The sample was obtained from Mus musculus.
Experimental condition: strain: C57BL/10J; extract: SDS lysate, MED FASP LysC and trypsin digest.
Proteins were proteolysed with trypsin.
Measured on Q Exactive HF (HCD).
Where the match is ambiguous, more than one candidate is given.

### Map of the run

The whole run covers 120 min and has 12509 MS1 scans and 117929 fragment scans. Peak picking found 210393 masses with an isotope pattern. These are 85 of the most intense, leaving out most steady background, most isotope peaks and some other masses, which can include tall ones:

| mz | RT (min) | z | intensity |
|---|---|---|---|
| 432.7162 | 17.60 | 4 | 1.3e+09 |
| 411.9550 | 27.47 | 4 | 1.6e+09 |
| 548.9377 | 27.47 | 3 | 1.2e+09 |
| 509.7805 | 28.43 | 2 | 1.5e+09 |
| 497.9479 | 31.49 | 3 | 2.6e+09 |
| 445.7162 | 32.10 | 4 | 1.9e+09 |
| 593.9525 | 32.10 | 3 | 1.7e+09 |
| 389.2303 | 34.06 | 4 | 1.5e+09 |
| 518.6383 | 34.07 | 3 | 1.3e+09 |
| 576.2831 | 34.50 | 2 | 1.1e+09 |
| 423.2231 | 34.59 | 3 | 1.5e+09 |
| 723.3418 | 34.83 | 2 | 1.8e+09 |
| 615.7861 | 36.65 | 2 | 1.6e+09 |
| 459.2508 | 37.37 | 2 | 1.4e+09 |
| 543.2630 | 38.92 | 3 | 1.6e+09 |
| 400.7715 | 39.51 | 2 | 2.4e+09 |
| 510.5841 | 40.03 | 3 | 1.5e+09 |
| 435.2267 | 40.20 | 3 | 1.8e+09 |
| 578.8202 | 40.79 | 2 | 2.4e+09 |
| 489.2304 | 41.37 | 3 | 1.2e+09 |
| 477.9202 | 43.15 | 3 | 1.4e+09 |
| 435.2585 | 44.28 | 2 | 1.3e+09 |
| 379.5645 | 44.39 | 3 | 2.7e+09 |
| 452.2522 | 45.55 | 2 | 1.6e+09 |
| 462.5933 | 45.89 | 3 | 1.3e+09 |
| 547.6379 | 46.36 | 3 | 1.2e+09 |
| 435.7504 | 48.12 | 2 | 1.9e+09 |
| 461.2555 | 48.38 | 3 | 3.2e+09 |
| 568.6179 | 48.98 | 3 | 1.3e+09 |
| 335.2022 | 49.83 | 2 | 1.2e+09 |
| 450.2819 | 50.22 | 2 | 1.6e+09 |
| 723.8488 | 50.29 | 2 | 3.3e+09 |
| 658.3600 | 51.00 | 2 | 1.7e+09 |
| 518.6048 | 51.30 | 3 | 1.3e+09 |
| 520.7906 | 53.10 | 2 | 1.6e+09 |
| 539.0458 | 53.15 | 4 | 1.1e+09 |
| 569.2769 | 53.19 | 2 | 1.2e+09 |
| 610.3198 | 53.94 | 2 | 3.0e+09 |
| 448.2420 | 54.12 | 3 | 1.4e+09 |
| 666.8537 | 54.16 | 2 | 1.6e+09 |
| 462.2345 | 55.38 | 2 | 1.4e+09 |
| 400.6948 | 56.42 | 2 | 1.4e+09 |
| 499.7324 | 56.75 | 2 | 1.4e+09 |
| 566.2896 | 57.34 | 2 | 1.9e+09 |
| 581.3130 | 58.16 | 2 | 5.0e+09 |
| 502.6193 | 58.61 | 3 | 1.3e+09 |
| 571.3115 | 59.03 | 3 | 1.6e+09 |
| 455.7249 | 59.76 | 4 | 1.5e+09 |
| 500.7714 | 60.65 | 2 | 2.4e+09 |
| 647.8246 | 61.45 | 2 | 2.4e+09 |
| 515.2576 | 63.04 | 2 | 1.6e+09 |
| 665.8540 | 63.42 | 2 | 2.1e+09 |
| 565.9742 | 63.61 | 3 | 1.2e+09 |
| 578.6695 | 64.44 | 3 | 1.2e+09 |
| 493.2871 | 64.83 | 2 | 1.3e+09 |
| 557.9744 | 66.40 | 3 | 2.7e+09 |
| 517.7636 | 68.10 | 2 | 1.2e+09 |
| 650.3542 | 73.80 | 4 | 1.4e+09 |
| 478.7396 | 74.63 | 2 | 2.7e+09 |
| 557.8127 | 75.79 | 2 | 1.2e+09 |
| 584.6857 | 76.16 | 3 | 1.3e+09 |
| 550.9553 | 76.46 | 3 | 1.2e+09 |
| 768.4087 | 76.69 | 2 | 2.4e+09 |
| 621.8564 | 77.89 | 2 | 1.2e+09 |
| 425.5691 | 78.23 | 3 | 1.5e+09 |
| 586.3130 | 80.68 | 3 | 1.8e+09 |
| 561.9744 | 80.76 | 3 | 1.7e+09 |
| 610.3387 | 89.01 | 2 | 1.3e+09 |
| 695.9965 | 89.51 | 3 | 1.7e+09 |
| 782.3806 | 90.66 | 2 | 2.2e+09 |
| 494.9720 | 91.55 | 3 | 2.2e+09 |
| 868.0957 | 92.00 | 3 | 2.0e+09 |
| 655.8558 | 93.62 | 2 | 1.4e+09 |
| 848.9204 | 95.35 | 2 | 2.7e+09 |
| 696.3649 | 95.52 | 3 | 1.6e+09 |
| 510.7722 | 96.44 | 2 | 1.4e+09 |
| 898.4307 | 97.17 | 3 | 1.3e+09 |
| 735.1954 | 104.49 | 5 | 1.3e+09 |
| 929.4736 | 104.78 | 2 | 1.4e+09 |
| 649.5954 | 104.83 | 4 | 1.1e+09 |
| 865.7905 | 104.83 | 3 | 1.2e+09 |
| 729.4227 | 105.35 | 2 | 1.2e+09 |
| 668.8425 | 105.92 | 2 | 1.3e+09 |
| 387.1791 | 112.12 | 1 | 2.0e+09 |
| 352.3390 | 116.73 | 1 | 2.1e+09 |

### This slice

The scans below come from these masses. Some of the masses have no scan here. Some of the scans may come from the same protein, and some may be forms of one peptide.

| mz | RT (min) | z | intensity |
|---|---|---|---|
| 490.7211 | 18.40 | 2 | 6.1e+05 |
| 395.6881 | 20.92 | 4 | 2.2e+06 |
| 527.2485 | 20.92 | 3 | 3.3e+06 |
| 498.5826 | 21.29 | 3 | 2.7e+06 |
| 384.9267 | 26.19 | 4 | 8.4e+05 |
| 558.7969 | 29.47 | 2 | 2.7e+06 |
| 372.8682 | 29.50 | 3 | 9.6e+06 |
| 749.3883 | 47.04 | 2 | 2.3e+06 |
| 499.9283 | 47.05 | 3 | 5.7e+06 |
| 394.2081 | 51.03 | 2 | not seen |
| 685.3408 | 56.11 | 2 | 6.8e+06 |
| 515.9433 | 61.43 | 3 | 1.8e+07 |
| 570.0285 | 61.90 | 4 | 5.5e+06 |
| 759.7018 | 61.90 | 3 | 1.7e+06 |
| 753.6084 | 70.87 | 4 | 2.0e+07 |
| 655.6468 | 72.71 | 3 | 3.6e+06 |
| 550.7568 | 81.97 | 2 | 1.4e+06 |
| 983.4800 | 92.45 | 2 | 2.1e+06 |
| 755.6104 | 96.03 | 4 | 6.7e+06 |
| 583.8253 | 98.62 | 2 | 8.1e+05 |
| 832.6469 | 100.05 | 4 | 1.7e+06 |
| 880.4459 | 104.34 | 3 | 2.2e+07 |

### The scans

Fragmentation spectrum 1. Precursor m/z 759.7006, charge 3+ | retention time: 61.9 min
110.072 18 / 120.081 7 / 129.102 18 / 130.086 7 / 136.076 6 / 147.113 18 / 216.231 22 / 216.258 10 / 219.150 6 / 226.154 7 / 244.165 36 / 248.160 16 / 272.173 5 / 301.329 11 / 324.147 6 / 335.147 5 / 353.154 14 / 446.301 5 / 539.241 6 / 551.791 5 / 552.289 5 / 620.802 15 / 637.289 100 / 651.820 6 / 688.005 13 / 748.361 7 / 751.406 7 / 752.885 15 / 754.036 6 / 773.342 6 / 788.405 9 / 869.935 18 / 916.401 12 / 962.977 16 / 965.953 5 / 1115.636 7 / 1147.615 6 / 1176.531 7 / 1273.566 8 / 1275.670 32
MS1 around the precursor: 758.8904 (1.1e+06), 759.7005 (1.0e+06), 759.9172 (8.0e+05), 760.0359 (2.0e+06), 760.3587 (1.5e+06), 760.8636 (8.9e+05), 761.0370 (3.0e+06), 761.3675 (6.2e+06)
Candidates, best first: {"NTHWYAPPERTESFDVVTK": "high"}
From: Claudin domain-containing protein 1 (Cldnd1, Q9CQX5)
Identified fragments:
m/z 110.072: imm(H)
m/z 120.081: imm(F)
m/z 129.102: y(1)-H2O
m/z 130.086: y(1)-NH3
m/z 136.076: imm(Y)
m/z 147.113: y(1)
m/z 248.160: y(2)
m/z 335.147: b(3)-H2O
m/z 353.154: b(3)
m/z 446.301: y(4)
m/z 539.241: b(4)
m/z 688.005: y(17)(3+)
m/z 752.885: y(13)(2+)
m/z 754.036: parent-NH3(3+)
m/z 773.342: b(6)
m/z 788.405: y(14)(2+)
m/z 869.935: y(15)(2+)
m/z 916.401: b(15)(2+)
m/z 962.977: y(16)(2+)
m/z 965.953: b(16)(2+)

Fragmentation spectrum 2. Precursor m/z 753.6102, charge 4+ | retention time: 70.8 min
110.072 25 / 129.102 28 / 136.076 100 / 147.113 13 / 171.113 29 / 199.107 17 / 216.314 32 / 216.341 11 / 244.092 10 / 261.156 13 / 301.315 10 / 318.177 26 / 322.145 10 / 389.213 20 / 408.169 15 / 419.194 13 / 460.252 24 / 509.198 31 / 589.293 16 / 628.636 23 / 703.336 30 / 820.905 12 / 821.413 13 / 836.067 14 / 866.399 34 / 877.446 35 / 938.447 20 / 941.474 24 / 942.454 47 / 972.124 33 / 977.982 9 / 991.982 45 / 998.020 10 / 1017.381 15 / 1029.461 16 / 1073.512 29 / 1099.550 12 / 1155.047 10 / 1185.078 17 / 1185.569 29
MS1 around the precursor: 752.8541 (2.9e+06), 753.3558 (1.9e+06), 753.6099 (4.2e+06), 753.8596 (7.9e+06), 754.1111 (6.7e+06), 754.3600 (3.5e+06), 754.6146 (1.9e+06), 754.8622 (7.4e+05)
Candidates, best first: {"IFQAENPFDFM[Oxidation]ENISLEGKTNFFEK": "high"}
From: Ribonucleoside-diphosphate reductase subunit M2 B (Rrm2b, Q6PEE3)
Identified fragments:
m/z 129.102: y(1)-H2O
m/z 147.113: y(1)
m/z 261.156: b(2)
m/z 389.213: b(3)
m/z 460.252: b(4)
m/z 589.293: b(5)
m/z 703.336: b(6)
m/z 1099.550: y(9)
m/z 1155.047: y(19)(2+)

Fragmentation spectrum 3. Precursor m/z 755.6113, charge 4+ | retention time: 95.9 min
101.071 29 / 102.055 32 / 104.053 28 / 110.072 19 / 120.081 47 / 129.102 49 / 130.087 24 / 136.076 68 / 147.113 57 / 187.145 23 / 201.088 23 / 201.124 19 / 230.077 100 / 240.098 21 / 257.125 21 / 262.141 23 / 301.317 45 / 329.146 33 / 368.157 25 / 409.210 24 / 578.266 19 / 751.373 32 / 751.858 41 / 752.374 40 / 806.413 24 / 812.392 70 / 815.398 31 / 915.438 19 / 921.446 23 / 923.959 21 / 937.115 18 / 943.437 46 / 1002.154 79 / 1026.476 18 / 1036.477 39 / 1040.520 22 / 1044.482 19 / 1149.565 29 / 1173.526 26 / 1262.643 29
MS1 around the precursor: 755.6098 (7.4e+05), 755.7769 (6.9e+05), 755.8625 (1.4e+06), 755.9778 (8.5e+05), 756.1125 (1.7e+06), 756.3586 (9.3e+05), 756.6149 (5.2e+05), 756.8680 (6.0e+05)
Candidates, best first: none found

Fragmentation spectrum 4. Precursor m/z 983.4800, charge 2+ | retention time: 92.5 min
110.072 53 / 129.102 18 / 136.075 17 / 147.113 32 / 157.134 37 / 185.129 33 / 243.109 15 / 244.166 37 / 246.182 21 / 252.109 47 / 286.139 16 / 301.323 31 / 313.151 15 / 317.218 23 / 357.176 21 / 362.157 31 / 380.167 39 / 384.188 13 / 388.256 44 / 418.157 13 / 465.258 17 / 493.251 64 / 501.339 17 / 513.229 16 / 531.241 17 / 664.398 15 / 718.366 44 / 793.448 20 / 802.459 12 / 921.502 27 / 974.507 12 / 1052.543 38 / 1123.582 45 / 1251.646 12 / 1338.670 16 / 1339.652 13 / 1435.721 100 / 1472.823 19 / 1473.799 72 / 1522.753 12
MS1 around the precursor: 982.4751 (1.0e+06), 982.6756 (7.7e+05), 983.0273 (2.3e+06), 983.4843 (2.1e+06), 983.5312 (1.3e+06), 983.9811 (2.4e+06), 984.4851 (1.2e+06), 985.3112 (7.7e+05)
Candidates, best first: {"ALGDSSPSQAMQEYIAAVK": "very high"}
From: Acyl-CoA-binding domain-containing protein 6 (Acbd6, Q9D061)
Identified fragments:
m/z 129.102: y(1)-H2O
m/z 136.075: imm(Y)
m/z 147.113: y(1)
m/z 157.134: a(2)
m/z 185.129: b(2)
m/z 246.182: y(2)
m/z 286.139: int(LGD)
m/z 313.151: int(PSQ)
m/z 317.218: y(3)
m/z 357.176: b(4)
m/z 384.188: int(PSQA)
m/z 388.256: y(4)
m/z 501.339: y(5)
m/z 513.229: b(6)-H2O
m/z 531.241: b(6)
m/z 664.398: y(6)
m/z 718.366: y(13)(2+)
m/z 793.448: y(7)
m/z 921.502: y(8)
m/z 1052.543: y(9)
m/z 1123.582: y(10)
m/z 1251.646: y(11)
m/z 1338.670: y(12)
m/z 1435.721: y(13)
m/z 1522.753: y(14)

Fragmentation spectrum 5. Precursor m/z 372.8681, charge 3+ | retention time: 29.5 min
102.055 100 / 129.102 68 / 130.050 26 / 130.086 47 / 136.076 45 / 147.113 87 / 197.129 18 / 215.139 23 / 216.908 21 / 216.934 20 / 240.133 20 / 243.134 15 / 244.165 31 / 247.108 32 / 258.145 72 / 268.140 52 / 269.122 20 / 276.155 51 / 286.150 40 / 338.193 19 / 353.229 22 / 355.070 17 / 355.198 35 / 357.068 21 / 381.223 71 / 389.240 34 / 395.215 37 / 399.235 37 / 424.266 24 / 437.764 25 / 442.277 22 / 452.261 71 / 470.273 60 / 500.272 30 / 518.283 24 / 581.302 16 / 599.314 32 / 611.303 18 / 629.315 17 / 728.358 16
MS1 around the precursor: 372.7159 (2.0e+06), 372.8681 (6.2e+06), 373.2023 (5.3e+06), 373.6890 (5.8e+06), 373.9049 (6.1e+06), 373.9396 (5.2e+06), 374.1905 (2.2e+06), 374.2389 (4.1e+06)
Candidates, best first: {"ERLAEEIEK": "very high"}
From: a variant or close relative of Liprin-alpha-2 (Ppfia2, Q8BSS9)
Identified fragments:
m/z 102.055: a(1)
m/z 129.102: y(1)-H2O
m/z 130.086: y(1)-NH3
m/z 147.113: y(1)
m/z 215.139: int(EI-CO)
m/z 243.134: int(EI)
m/z 258.145: y(2)-H2O
m/z 268.140: b(2)-H2O
m/z 269.122: b(2)-NH3
m/z 276.155: y(2)
m/z 286.150: b(2)
m/z 381.223: b(3)-H2O
m/z 389.240: y(3)
m/z 399.235: b(3)
m/z 442.277: a(4)
m/z 452.261: b(4)-H2O
m/z 470.273: b(4)
m/z 500.272: y(4)-H2O
m/z 518.283: y(4)
m/z 581.302: b(5)-H2O
m/z 599.314: b(5)
m/z 629.315: y(5)-H2O
m/z 728.358: b(6)

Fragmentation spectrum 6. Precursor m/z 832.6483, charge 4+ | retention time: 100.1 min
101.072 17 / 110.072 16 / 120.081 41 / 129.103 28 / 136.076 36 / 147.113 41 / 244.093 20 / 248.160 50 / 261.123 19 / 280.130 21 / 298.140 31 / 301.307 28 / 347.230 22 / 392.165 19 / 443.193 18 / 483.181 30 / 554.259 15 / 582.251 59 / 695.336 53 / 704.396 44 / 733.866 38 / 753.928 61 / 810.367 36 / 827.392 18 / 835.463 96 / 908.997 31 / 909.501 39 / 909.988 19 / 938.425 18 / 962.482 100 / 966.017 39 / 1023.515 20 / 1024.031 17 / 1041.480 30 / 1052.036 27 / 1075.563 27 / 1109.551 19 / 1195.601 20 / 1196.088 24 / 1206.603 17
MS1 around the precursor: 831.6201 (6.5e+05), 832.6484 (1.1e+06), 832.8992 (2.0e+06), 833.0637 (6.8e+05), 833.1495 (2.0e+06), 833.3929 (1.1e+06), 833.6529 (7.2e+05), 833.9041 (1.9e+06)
Candidates, best first: {"TDEHVIDQGDDGDNFYVIERGTYDILVTK": "very high"}
From: cAMP-dependent protein kinase type II-alpha regulatory subunit (Prkar2a, P12367)
Identified fragments:
m/z 101.072: imm(Q)
m/z 110.072: imm(H)
m/z 120.081: imm(F)
m/z 129.103: y(1)-H2O
m/z 136.076: imm(Y)
m/z 147.113: y(1)
m/z 244.093: int(DQ)
m/z 248.160: y(2)
m/z 347.230: y(3)
m/z 483.181: b(4)
m/z 554.259: a(5)
m/z 582.251: b(5)
m/z 695.336: b(6)
m/z 704.396: y(12)(2+)
m/z 753.928: y(13)(2+)
m/z 810.367: b(7)
m/z 835.463: y(14)(2+)
m/z 908.997: y(15)(2+)
m/z 909.501: y(15)(2+) isotope
m/z 938.425: b(8)
m/z 966.017: y(16)(2+)
m/z 1023.515: y(17)(2+)
m/z 1052.036: y(18)(2+)
m/z 1109.551: y(19)(2+)

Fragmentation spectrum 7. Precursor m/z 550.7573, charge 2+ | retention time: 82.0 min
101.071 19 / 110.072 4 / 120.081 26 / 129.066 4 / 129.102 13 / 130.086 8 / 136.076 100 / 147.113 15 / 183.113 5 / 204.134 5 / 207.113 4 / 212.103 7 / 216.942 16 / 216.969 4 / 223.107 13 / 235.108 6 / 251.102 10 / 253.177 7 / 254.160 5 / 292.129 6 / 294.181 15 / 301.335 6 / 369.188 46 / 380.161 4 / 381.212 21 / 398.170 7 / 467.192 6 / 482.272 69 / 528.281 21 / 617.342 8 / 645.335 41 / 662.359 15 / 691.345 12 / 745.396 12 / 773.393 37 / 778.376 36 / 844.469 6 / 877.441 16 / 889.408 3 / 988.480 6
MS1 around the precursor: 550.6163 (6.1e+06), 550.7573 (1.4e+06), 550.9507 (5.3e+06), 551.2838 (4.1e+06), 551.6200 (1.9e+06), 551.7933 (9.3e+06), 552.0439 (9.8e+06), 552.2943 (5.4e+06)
Candidates, best first: {"PNFFDFEGK": "very low"}
From: Acyl-CoA-binding domain-containing protein 6 (Acbd6, Q9D061), if the peptide is right
Identified fragments:
m/z 120.081: imm(F)
m/z 129.102: y(1)-H2O
m/z 130.086: y(1)-NH3
m/z 147.113: y(1)
m/z 204.134: y(2)
m/z 212.103: b(2)
m/z 889.408: y(7)

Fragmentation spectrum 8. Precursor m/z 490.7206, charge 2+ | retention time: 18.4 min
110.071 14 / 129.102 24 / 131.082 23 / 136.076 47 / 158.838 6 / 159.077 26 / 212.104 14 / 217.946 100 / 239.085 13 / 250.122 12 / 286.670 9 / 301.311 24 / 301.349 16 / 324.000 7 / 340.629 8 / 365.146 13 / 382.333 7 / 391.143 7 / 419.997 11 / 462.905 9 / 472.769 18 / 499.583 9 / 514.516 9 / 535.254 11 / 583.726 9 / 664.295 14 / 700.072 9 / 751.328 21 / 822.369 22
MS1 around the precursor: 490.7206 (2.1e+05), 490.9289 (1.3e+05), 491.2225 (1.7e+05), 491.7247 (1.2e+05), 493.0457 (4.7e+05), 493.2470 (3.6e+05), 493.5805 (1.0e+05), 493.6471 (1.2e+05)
Candidates, best first: {"ASASEAVDCK": "very high"}
From: Neuropilin and tolloid-like protein 1 (Neto1, Q8R4I7)
Identified fragments:
m/z 129.102: y(1)-H2O
m/z 131.082: a(2)
m/z 159.077: b(2)
m/z 212.104: b(3)-H2O
m/z 250.122: y(2)
m/z 365.146: y(3)
m/z 535.254: y(5)
m/z 664.295: y(6)
m/z 751.328: y(7)
m/z 822.369: y(8)

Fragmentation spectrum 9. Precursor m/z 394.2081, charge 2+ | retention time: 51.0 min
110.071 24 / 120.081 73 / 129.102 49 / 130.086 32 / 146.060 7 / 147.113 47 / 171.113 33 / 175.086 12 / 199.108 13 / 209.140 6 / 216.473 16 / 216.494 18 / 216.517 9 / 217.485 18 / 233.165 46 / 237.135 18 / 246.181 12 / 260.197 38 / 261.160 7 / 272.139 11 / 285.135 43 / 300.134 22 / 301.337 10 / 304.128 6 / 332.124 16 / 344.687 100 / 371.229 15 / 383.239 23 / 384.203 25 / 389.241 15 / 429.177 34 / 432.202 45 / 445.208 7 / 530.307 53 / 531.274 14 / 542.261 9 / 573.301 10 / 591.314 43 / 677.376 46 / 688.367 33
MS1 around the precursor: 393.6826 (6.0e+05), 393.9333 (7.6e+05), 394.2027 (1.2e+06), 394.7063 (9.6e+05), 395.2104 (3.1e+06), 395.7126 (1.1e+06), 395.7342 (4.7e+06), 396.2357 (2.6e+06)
Candidates, best first: unknown

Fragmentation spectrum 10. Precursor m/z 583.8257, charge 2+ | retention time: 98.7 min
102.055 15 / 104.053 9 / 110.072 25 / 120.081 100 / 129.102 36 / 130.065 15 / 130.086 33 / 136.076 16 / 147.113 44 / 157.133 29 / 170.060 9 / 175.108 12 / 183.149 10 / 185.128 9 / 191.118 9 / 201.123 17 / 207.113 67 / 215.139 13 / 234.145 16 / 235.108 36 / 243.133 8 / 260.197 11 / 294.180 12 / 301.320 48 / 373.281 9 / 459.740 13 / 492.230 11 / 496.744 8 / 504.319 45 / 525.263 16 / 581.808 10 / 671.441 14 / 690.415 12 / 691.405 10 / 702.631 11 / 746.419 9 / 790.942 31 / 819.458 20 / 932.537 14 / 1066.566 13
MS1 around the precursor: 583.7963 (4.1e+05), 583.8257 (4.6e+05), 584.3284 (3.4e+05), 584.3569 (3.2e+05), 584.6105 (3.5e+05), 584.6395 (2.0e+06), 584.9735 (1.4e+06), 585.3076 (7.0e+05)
Candidates, best first: {"SFIESVPLFK": "very high"}
From: cAMP-dependent protein kinase type II-alpha regulatory subunit (Prkar2a, P12367)
Identified fragments:
m/z 102.055: imm(E)
m/z 120.081: imm(F)
m/z 129.102: y(1)-H2O
m/z 130.086: y(1)-NH3
m/z 147.113: y(1)
m/z 207.113: a(2)
m/z 215.139: int(IE-CO)
m/z 235.108: b(2)
m/z 243.133: int(IE)
m/z 294.180: y(2)
m/z 504.319: y(4)
m/z 690.415: y(6)
m/z 819.458: y(7)
m/z 932.537: y(8)

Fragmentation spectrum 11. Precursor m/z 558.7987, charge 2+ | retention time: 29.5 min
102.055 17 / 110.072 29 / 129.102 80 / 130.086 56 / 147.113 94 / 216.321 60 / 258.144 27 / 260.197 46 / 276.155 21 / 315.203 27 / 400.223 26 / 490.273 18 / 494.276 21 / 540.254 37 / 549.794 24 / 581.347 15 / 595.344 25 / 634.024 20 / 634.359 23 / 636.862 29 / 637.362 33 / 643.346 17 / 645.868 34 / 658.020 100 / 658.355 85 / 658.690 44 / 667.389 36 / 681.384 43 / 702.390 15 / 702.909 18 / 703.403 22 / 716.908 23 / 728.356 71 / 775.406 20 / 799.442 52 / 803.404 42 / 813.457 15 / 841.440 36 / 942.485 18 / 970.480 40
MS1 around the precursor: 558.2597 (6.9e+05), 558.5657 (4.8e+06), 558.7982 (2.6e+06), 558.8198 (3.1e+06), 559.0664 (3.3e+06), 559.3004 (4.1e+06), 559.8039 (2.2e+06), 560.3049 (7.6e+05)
Same neutral mass as scan 5, at another charge and at about the same time. Shared peaks include that scan's b(6), y(1) and y(2).
Candidates, best first: {"ERLAEEIEK": "very high"}
From: a variant or close relative of Liprin-alpha-2 (Ppfia2, Q8BSS9)
Identified fragments:
m/z 102.055: a(1)
m/z 129.102: y(1)-H2O
m/z 130.086: y(1)-NH3
m/z 147.113: y(1)
m/z 258.144: y(2)-H2O
m/z 276.155: y(2)
m/z 494.276: y(8)(2+)
m/z 549.794: parent-H2O(2+)
m/z 728.356: b(6)
m/z 841.440: b(7)
m/z 942.485: a(8)
m/z 970.480: b(8)

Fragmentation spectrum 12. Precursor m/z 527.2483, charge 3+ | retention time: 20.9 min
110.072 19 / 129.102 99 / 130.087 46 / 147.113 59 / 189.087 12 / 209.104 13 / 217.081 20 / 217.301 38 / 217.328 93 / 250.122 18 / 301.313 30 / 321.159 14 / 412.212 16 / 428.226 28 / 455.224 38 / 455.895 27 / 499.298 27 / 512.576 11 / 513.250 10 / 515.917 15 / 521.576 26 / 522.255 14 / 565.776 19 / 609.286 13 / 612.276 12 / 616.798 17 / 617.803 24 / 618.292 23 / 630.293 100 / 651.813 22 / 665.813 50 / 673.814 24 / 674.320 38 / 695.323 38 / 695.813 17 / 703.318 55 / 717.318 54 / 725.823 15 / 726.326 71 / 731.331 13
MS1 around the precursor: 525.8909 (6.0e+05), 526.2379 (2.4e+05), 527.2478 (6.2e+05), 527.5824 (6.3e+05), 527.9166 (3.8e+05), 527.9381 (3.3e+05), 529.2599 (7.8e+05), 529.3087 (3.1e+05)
Candidates, best first: {"TDEQRCRLQEACK": "very high"}
From: cAMP-dependent protein kinase type II-alpha regulatory subunit (Prkar2a, P12367)
Identified fragments:
m/z 129.102: y(1)-H2O
m/z 130.087: y(1)-NH3
m/z 147.113: y(1)
m/z 189.087: a(2)
m/z 217.081: b(2)
m/z 250.122: y(2)
m/z 321.159: y(3)
m/z 412.212: y(10)(3+)
m/z 455.224: y(11)(3+)
m/z 521.576: parent-NH3(3+)
m/z 565.776: b(9)(2+)
m/z 612.276: b(5)-H2O
m/z 617.803: y(10)(2+)
m/z 665.813: b(11)(2+)
m/z 673.814: y(11)-NH3(2+)
m/z 674.320: y(6)-NH3
m/z 717.318: b(12)(2+)
m/z 731.331: y(12)-NH3(2+)

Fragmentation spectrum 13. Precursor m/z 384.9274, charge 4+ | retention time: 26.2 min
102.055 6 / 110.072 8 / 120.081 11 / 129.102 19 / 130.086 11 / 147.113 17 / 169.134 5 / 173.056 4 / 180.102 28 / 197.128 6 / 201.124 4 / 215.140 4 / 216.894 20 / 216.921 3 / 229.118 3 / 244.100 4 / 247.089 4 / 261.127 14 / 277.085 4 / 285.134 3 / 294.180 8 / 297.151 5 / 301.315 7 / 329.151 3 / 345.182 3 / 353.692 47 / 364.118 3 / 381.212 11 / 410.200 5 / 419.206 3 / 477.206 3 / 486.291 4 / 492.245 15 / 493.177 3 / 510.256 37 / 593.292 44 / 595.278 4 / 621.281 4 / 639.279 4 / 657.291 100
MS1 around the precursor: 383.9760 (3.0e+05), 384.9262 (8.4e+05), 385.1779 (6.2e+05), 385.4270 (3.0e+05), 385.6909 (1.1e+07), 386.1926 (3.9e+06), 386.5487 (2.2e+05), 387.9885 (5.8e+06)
Candidates, best first: {"N[Deamidated]GGNQEVEIAHCHK": "moderate"}
From: cAMP-dependent protein kinase type II-alpha regulatory subunit (Prkar2a, P12367), if the peptide is right
Identified fragments:
m/z 102.055: imm(E)
m/z 110.072: imm(H)
m/z 129.102: y(1)-H2O
m/z 130.086: y(1)-NH3
m/z 147.113: y(1)
m/z 173.056: b(2)
m/z 410.200: y(7)-H2O(2+)
m/z 419.206: y(7)(2+)
m/z 595.278: y(5)

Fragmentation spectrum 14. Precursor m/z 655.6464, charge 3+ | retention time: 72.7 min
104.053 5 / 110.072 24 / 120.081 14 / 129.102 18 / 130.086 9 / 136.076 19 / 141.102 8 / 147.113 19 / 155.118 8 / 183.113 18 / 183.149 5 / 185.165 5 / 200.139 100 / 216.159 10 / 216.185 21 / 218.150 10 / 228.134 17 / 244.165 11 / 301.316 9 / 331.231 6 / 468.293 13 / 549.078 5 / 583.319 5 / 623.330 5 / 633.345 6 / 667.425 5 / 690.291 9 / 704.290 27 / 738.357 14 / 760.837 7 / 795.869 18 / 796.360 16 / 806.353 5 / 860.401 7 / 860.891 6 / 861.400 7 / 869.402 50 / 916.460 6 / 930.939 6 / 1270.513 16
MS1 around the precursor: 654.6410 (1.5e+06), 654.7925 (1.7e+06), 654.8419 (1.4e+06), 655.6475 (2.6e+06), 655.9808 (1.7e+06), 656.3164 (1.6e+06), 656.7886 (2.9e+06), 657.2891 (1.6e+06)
Candidates, best first: {"NIFDYCRENNIDHIAK": "very high"}
From: Acyl-CoA-binding domain-containing protein 6 (Acbd6, Q9D061)
Identified fragments:
m/z 110.072: imm(H)
m/z 120.081: imm(F)
m/z 129.102: y(1)-H2O
m/z 130.086: y(1)-NH3
m/z 136.076: imm(Y)
m/z 147.113: y(1)
m/z 200.139: a(2)
m/z 218.150: y(2)
m/z 228.134: b(2)
m/z 331.231: y(3)
m/z 468.293: y(4)
m/z 583.319: y(5)
m/z 738.357: y(12)(2+)
m/z 795.869: y(13)(2+)
m/z 860.401: y(14)-H2O(2+)
m/z 860.891: y(14)-NH3(2+)
m/z 861.400: y(14)-NH3(2+) isotope
m/z 869.402: y(14)(2+)

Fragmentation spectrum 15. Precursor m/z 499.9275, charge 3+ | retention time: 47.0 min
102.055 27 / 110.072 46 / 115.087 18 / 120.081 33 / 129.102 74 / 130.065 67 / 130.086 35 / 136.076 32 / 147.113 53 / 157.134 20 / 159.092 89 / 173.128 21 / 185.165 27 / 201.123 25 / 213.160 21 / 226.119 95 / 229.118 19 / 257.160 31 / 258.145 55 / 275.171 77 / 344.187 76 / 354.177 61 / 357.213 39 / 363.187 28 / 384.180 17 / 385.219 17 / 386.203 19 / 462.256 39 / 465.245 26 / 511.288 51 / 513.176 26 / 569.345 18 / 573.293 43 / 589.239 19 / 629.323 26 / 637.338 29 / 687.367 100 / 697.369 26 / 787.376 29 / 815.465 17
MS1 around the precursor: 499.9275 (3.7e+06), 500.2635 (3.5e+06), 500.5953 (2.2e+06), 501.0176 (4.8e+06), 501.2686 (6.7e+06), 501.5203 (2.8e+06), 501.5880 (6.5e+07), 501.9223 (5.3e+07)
Candidates, best first: {"KLDPGWNPQVSEK": "very high"}
From: Acyl-CoA-binding domain-containing protein 6 (Acbd6, Q9D061)
Identified fragments:
m/z 102.055: imm(E)
m/z 129.102: y(1)-H2O
m/z 130.086: y(1)-NH3
m/z 147.113: y(1)
m/z 159.092: imm(W)
m/z 201.123: int(LD-CO)
m/z 226.119: int(PQ)
m/z 229.118: int(LD)
m/z 258.145: y(2)-H2O
m/z 344.187: y(6)(2+)
m/z 357.213: b(3)
m/z 363.187: y(3)
m/z 462.256: y(4)
m/z 511.288: b(5)
m/z 573.293: y(5)-NH3
m/z 687.367: y(6)
m/z 697.369: b(6)

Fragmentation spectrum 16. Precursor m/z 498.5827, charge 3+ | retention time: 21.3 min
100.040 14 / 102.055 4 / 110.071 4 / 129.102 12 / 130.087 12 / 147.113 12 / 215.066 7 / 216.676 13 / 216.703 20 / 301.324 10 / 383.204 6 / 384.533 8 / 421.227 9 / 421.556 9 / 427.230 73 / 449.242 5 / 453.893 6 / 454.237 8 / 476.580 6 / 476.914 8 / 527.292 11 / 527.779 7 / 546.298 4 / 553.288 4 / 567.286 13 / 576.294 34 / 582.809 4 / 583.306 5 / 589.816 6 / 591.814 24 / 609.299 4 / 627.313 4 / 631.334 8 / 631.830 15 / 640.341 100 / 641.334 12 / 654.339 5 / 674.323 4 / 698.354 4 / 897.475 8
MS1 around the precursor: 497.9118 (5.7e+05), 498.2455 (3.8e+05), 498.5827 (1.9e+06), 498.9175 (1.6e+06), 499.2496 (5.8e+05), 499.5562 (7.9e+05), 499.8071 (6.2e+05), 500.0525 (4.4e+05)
Candidates, best first: {"[Acetyl]-GDPERPEAARPEK": "very high"}
From: Ribonucleoside-diphosphate reductase subunit M2 B (Rrm2b, Q6PEE3)
Identified fragments:
m/z 100.040: b(1)
m/z 102.055: imm(E)
m/z 129.102: y(1)-H2O
m/z 130.087: y(1)-NH3
m/z 147.113: y(1)
m/z 215.066: b(2)
m/z 383.204: int(PER)
m/z 427.230: y(11)(3+)
m/z 449.242: y(8)(2+)
m/z 454.237: int(RPEA)
m/z 527.292: y(9)(2+)
m/z 582.809: y(10)-H2O(2+)
m/z 583.306: y(10)-NH3(2+)
m/z 591.814: y(10)(2+)
m/z 609.299: int(PERPE)
m/z 631.334: y(11)-H2O(2+)
m/z 631.830: y(11)-NH3(2+)
m/z 640.341: y(11)(2+)
m/z 674.323: b(12)(2+)
m/z 897.475: y(8)

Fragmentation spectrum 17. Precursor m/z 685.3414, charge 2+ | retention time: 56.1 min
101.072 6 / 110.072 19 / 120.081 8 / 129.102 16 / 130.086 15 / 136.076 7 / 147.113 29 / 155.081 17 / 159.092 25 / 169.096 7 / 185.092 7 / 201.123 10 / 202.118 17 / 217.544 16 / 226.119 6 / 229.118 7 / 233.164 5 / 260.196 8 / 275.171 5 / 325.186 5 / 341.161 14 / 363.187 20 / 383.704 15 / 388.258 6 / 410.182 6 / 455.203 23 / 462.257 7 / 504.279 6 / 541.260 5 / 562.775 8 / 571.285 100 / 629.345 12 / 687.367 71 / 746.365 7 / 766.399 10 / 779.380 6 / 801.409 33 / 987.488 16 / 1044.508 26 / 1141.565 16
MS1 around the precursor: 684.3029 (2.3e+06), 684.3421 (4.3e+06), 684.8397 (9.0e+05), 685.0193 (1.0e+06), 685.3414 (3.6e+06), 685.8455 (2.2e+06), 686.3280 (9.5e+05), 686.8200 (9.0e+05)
Against scan 15, this peptide measures about 128.09 Da lighter. Shared peaks include scan 15's y(1), y(3), y(4) and y(6). Moved by the same mass: scan 15's b(3) to 229.118 (b(2) here).
Candidates, best first: {"LDPGWNPQVSEK": "very high"}
From: Acyl-CoA-binding domain-containing protein 6 (Acbd6, Q9D061)
Identified fragments:
m/z 101.072: imm(Q)
m/z 129.102: y(1)-H2O
m/z 130.086: y(1)-NH3
m/z 147.113: y(1)
m/z 155.081: int(PG)
m/z 159.092: imm(W)
m/z 201.123: a(2)
m/z 226.119: int(PQ)
m/z 229.118: b(2)
m/z 325.186: int(PQV)
m/z 341.161: int(PGW)
m/z 363.187: y(3)
m/z 455.203: int(PGWN)
m/z 462.257: y(4)
m/z 541.260: int(PQVSE)
m/z 562.775: y(10)-NH3(2+)
m/z 571.285: y(10)(2+)
m/z 687.367: y(6)
m/z 801.409: y(7)
m/z 987.488: y(8)
m/z 1044.508: y(9)
m/z 1141.565: y(10)

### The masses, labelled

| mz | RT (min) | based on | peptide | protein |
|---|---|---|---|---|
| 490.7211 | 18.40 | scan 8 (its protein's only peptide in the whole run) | ASASEAVDCK | Neto1 (rests on one peptide) |
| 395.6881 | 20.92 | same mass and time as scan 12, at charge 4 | TDEQRCRLQEACK | Prkar2a |
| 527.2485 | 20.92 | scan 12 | TDEQRCRLQEACK | Prkar2a |
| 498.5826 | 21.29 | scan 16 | [Acetyl]-GDPERPEAARPEK | Rrm2b |
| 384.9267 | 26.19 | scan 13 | N[Deamidated]GGNQEVEIAHCHK (uncertain) | Prkar2a, if the peptide is right |
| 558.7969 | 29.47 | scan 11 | ERLAEEIEK | a variant or close relative of Ppfia2 |
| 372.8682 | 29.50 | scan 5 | ERLAEEIEK | a variant or close relative of Ppfia2 |
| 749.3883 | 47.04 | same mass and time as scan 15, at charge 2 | KLDPGWNPQVSEK | Acbd6 |
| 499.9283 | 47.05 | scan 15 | KLDPGWNPQVSEK | Acbd6 |
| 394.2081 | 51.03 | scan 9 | no label | - |
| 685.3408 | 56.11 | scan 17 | LDPGWNPQVSEK | Acbd6 |
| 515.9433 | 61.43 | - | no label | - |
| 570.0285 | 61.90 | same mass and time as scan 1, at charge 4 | NTHWYAPPERTESFDVVTK | Cldnd1 |
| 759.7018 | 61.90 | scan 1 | NTHWYAPPERTESFDVVTK | Cldnd1 |
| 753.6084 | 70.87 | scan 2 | IFQAENPFDFM[Oxidation]ENISLEGKTNFFEK | Rrm2b |
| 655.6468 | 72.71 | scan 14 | NIFDYCRENNIDHIAK | Acbd6 |
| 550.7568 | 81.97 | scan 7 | PNFFDFEGK (only a guess) | Acbd6, if the peptide is right |
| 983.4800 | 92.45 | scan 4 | ALGDSSPSQAMQEYIAAVK | Acbd6 |
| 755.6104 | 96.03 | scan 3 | no label | - |
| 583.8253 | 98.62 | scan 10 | SFIESVPLFK | Prkar2a |
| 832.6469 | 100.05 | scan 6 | TDEHVIDQGDDGDNFYVIERGTYDILVTK | Prkar2a |
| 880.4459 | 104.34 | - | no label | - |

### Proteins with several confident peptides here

- Scans 2 and 16: 2 peptides of Ribonucleoside-diphosphate reductase subunit M2 B (Rrm2b, Q6PEE3). These scans cover residues 2-14 and 302-326 of its 351 residues.
- Scans 4, 14, 15 and 17: 4 peptides of Acyl-CoA-binding domain-containing protein 6 (Acbd6, Q9D061). These scans cover residues 101-132 and 161-176 of its 282 residues. Scan 7 may belong here too.
- Scans 6, 10 and 12: 3 peptides of cAMP-dependent protein kinase type II-alpha regulatory subunit (Prkar2a, P12367). These scans cover residues 120-132, 159-187 and 251-260 of its 401 residues. Scan 13 may belong here too.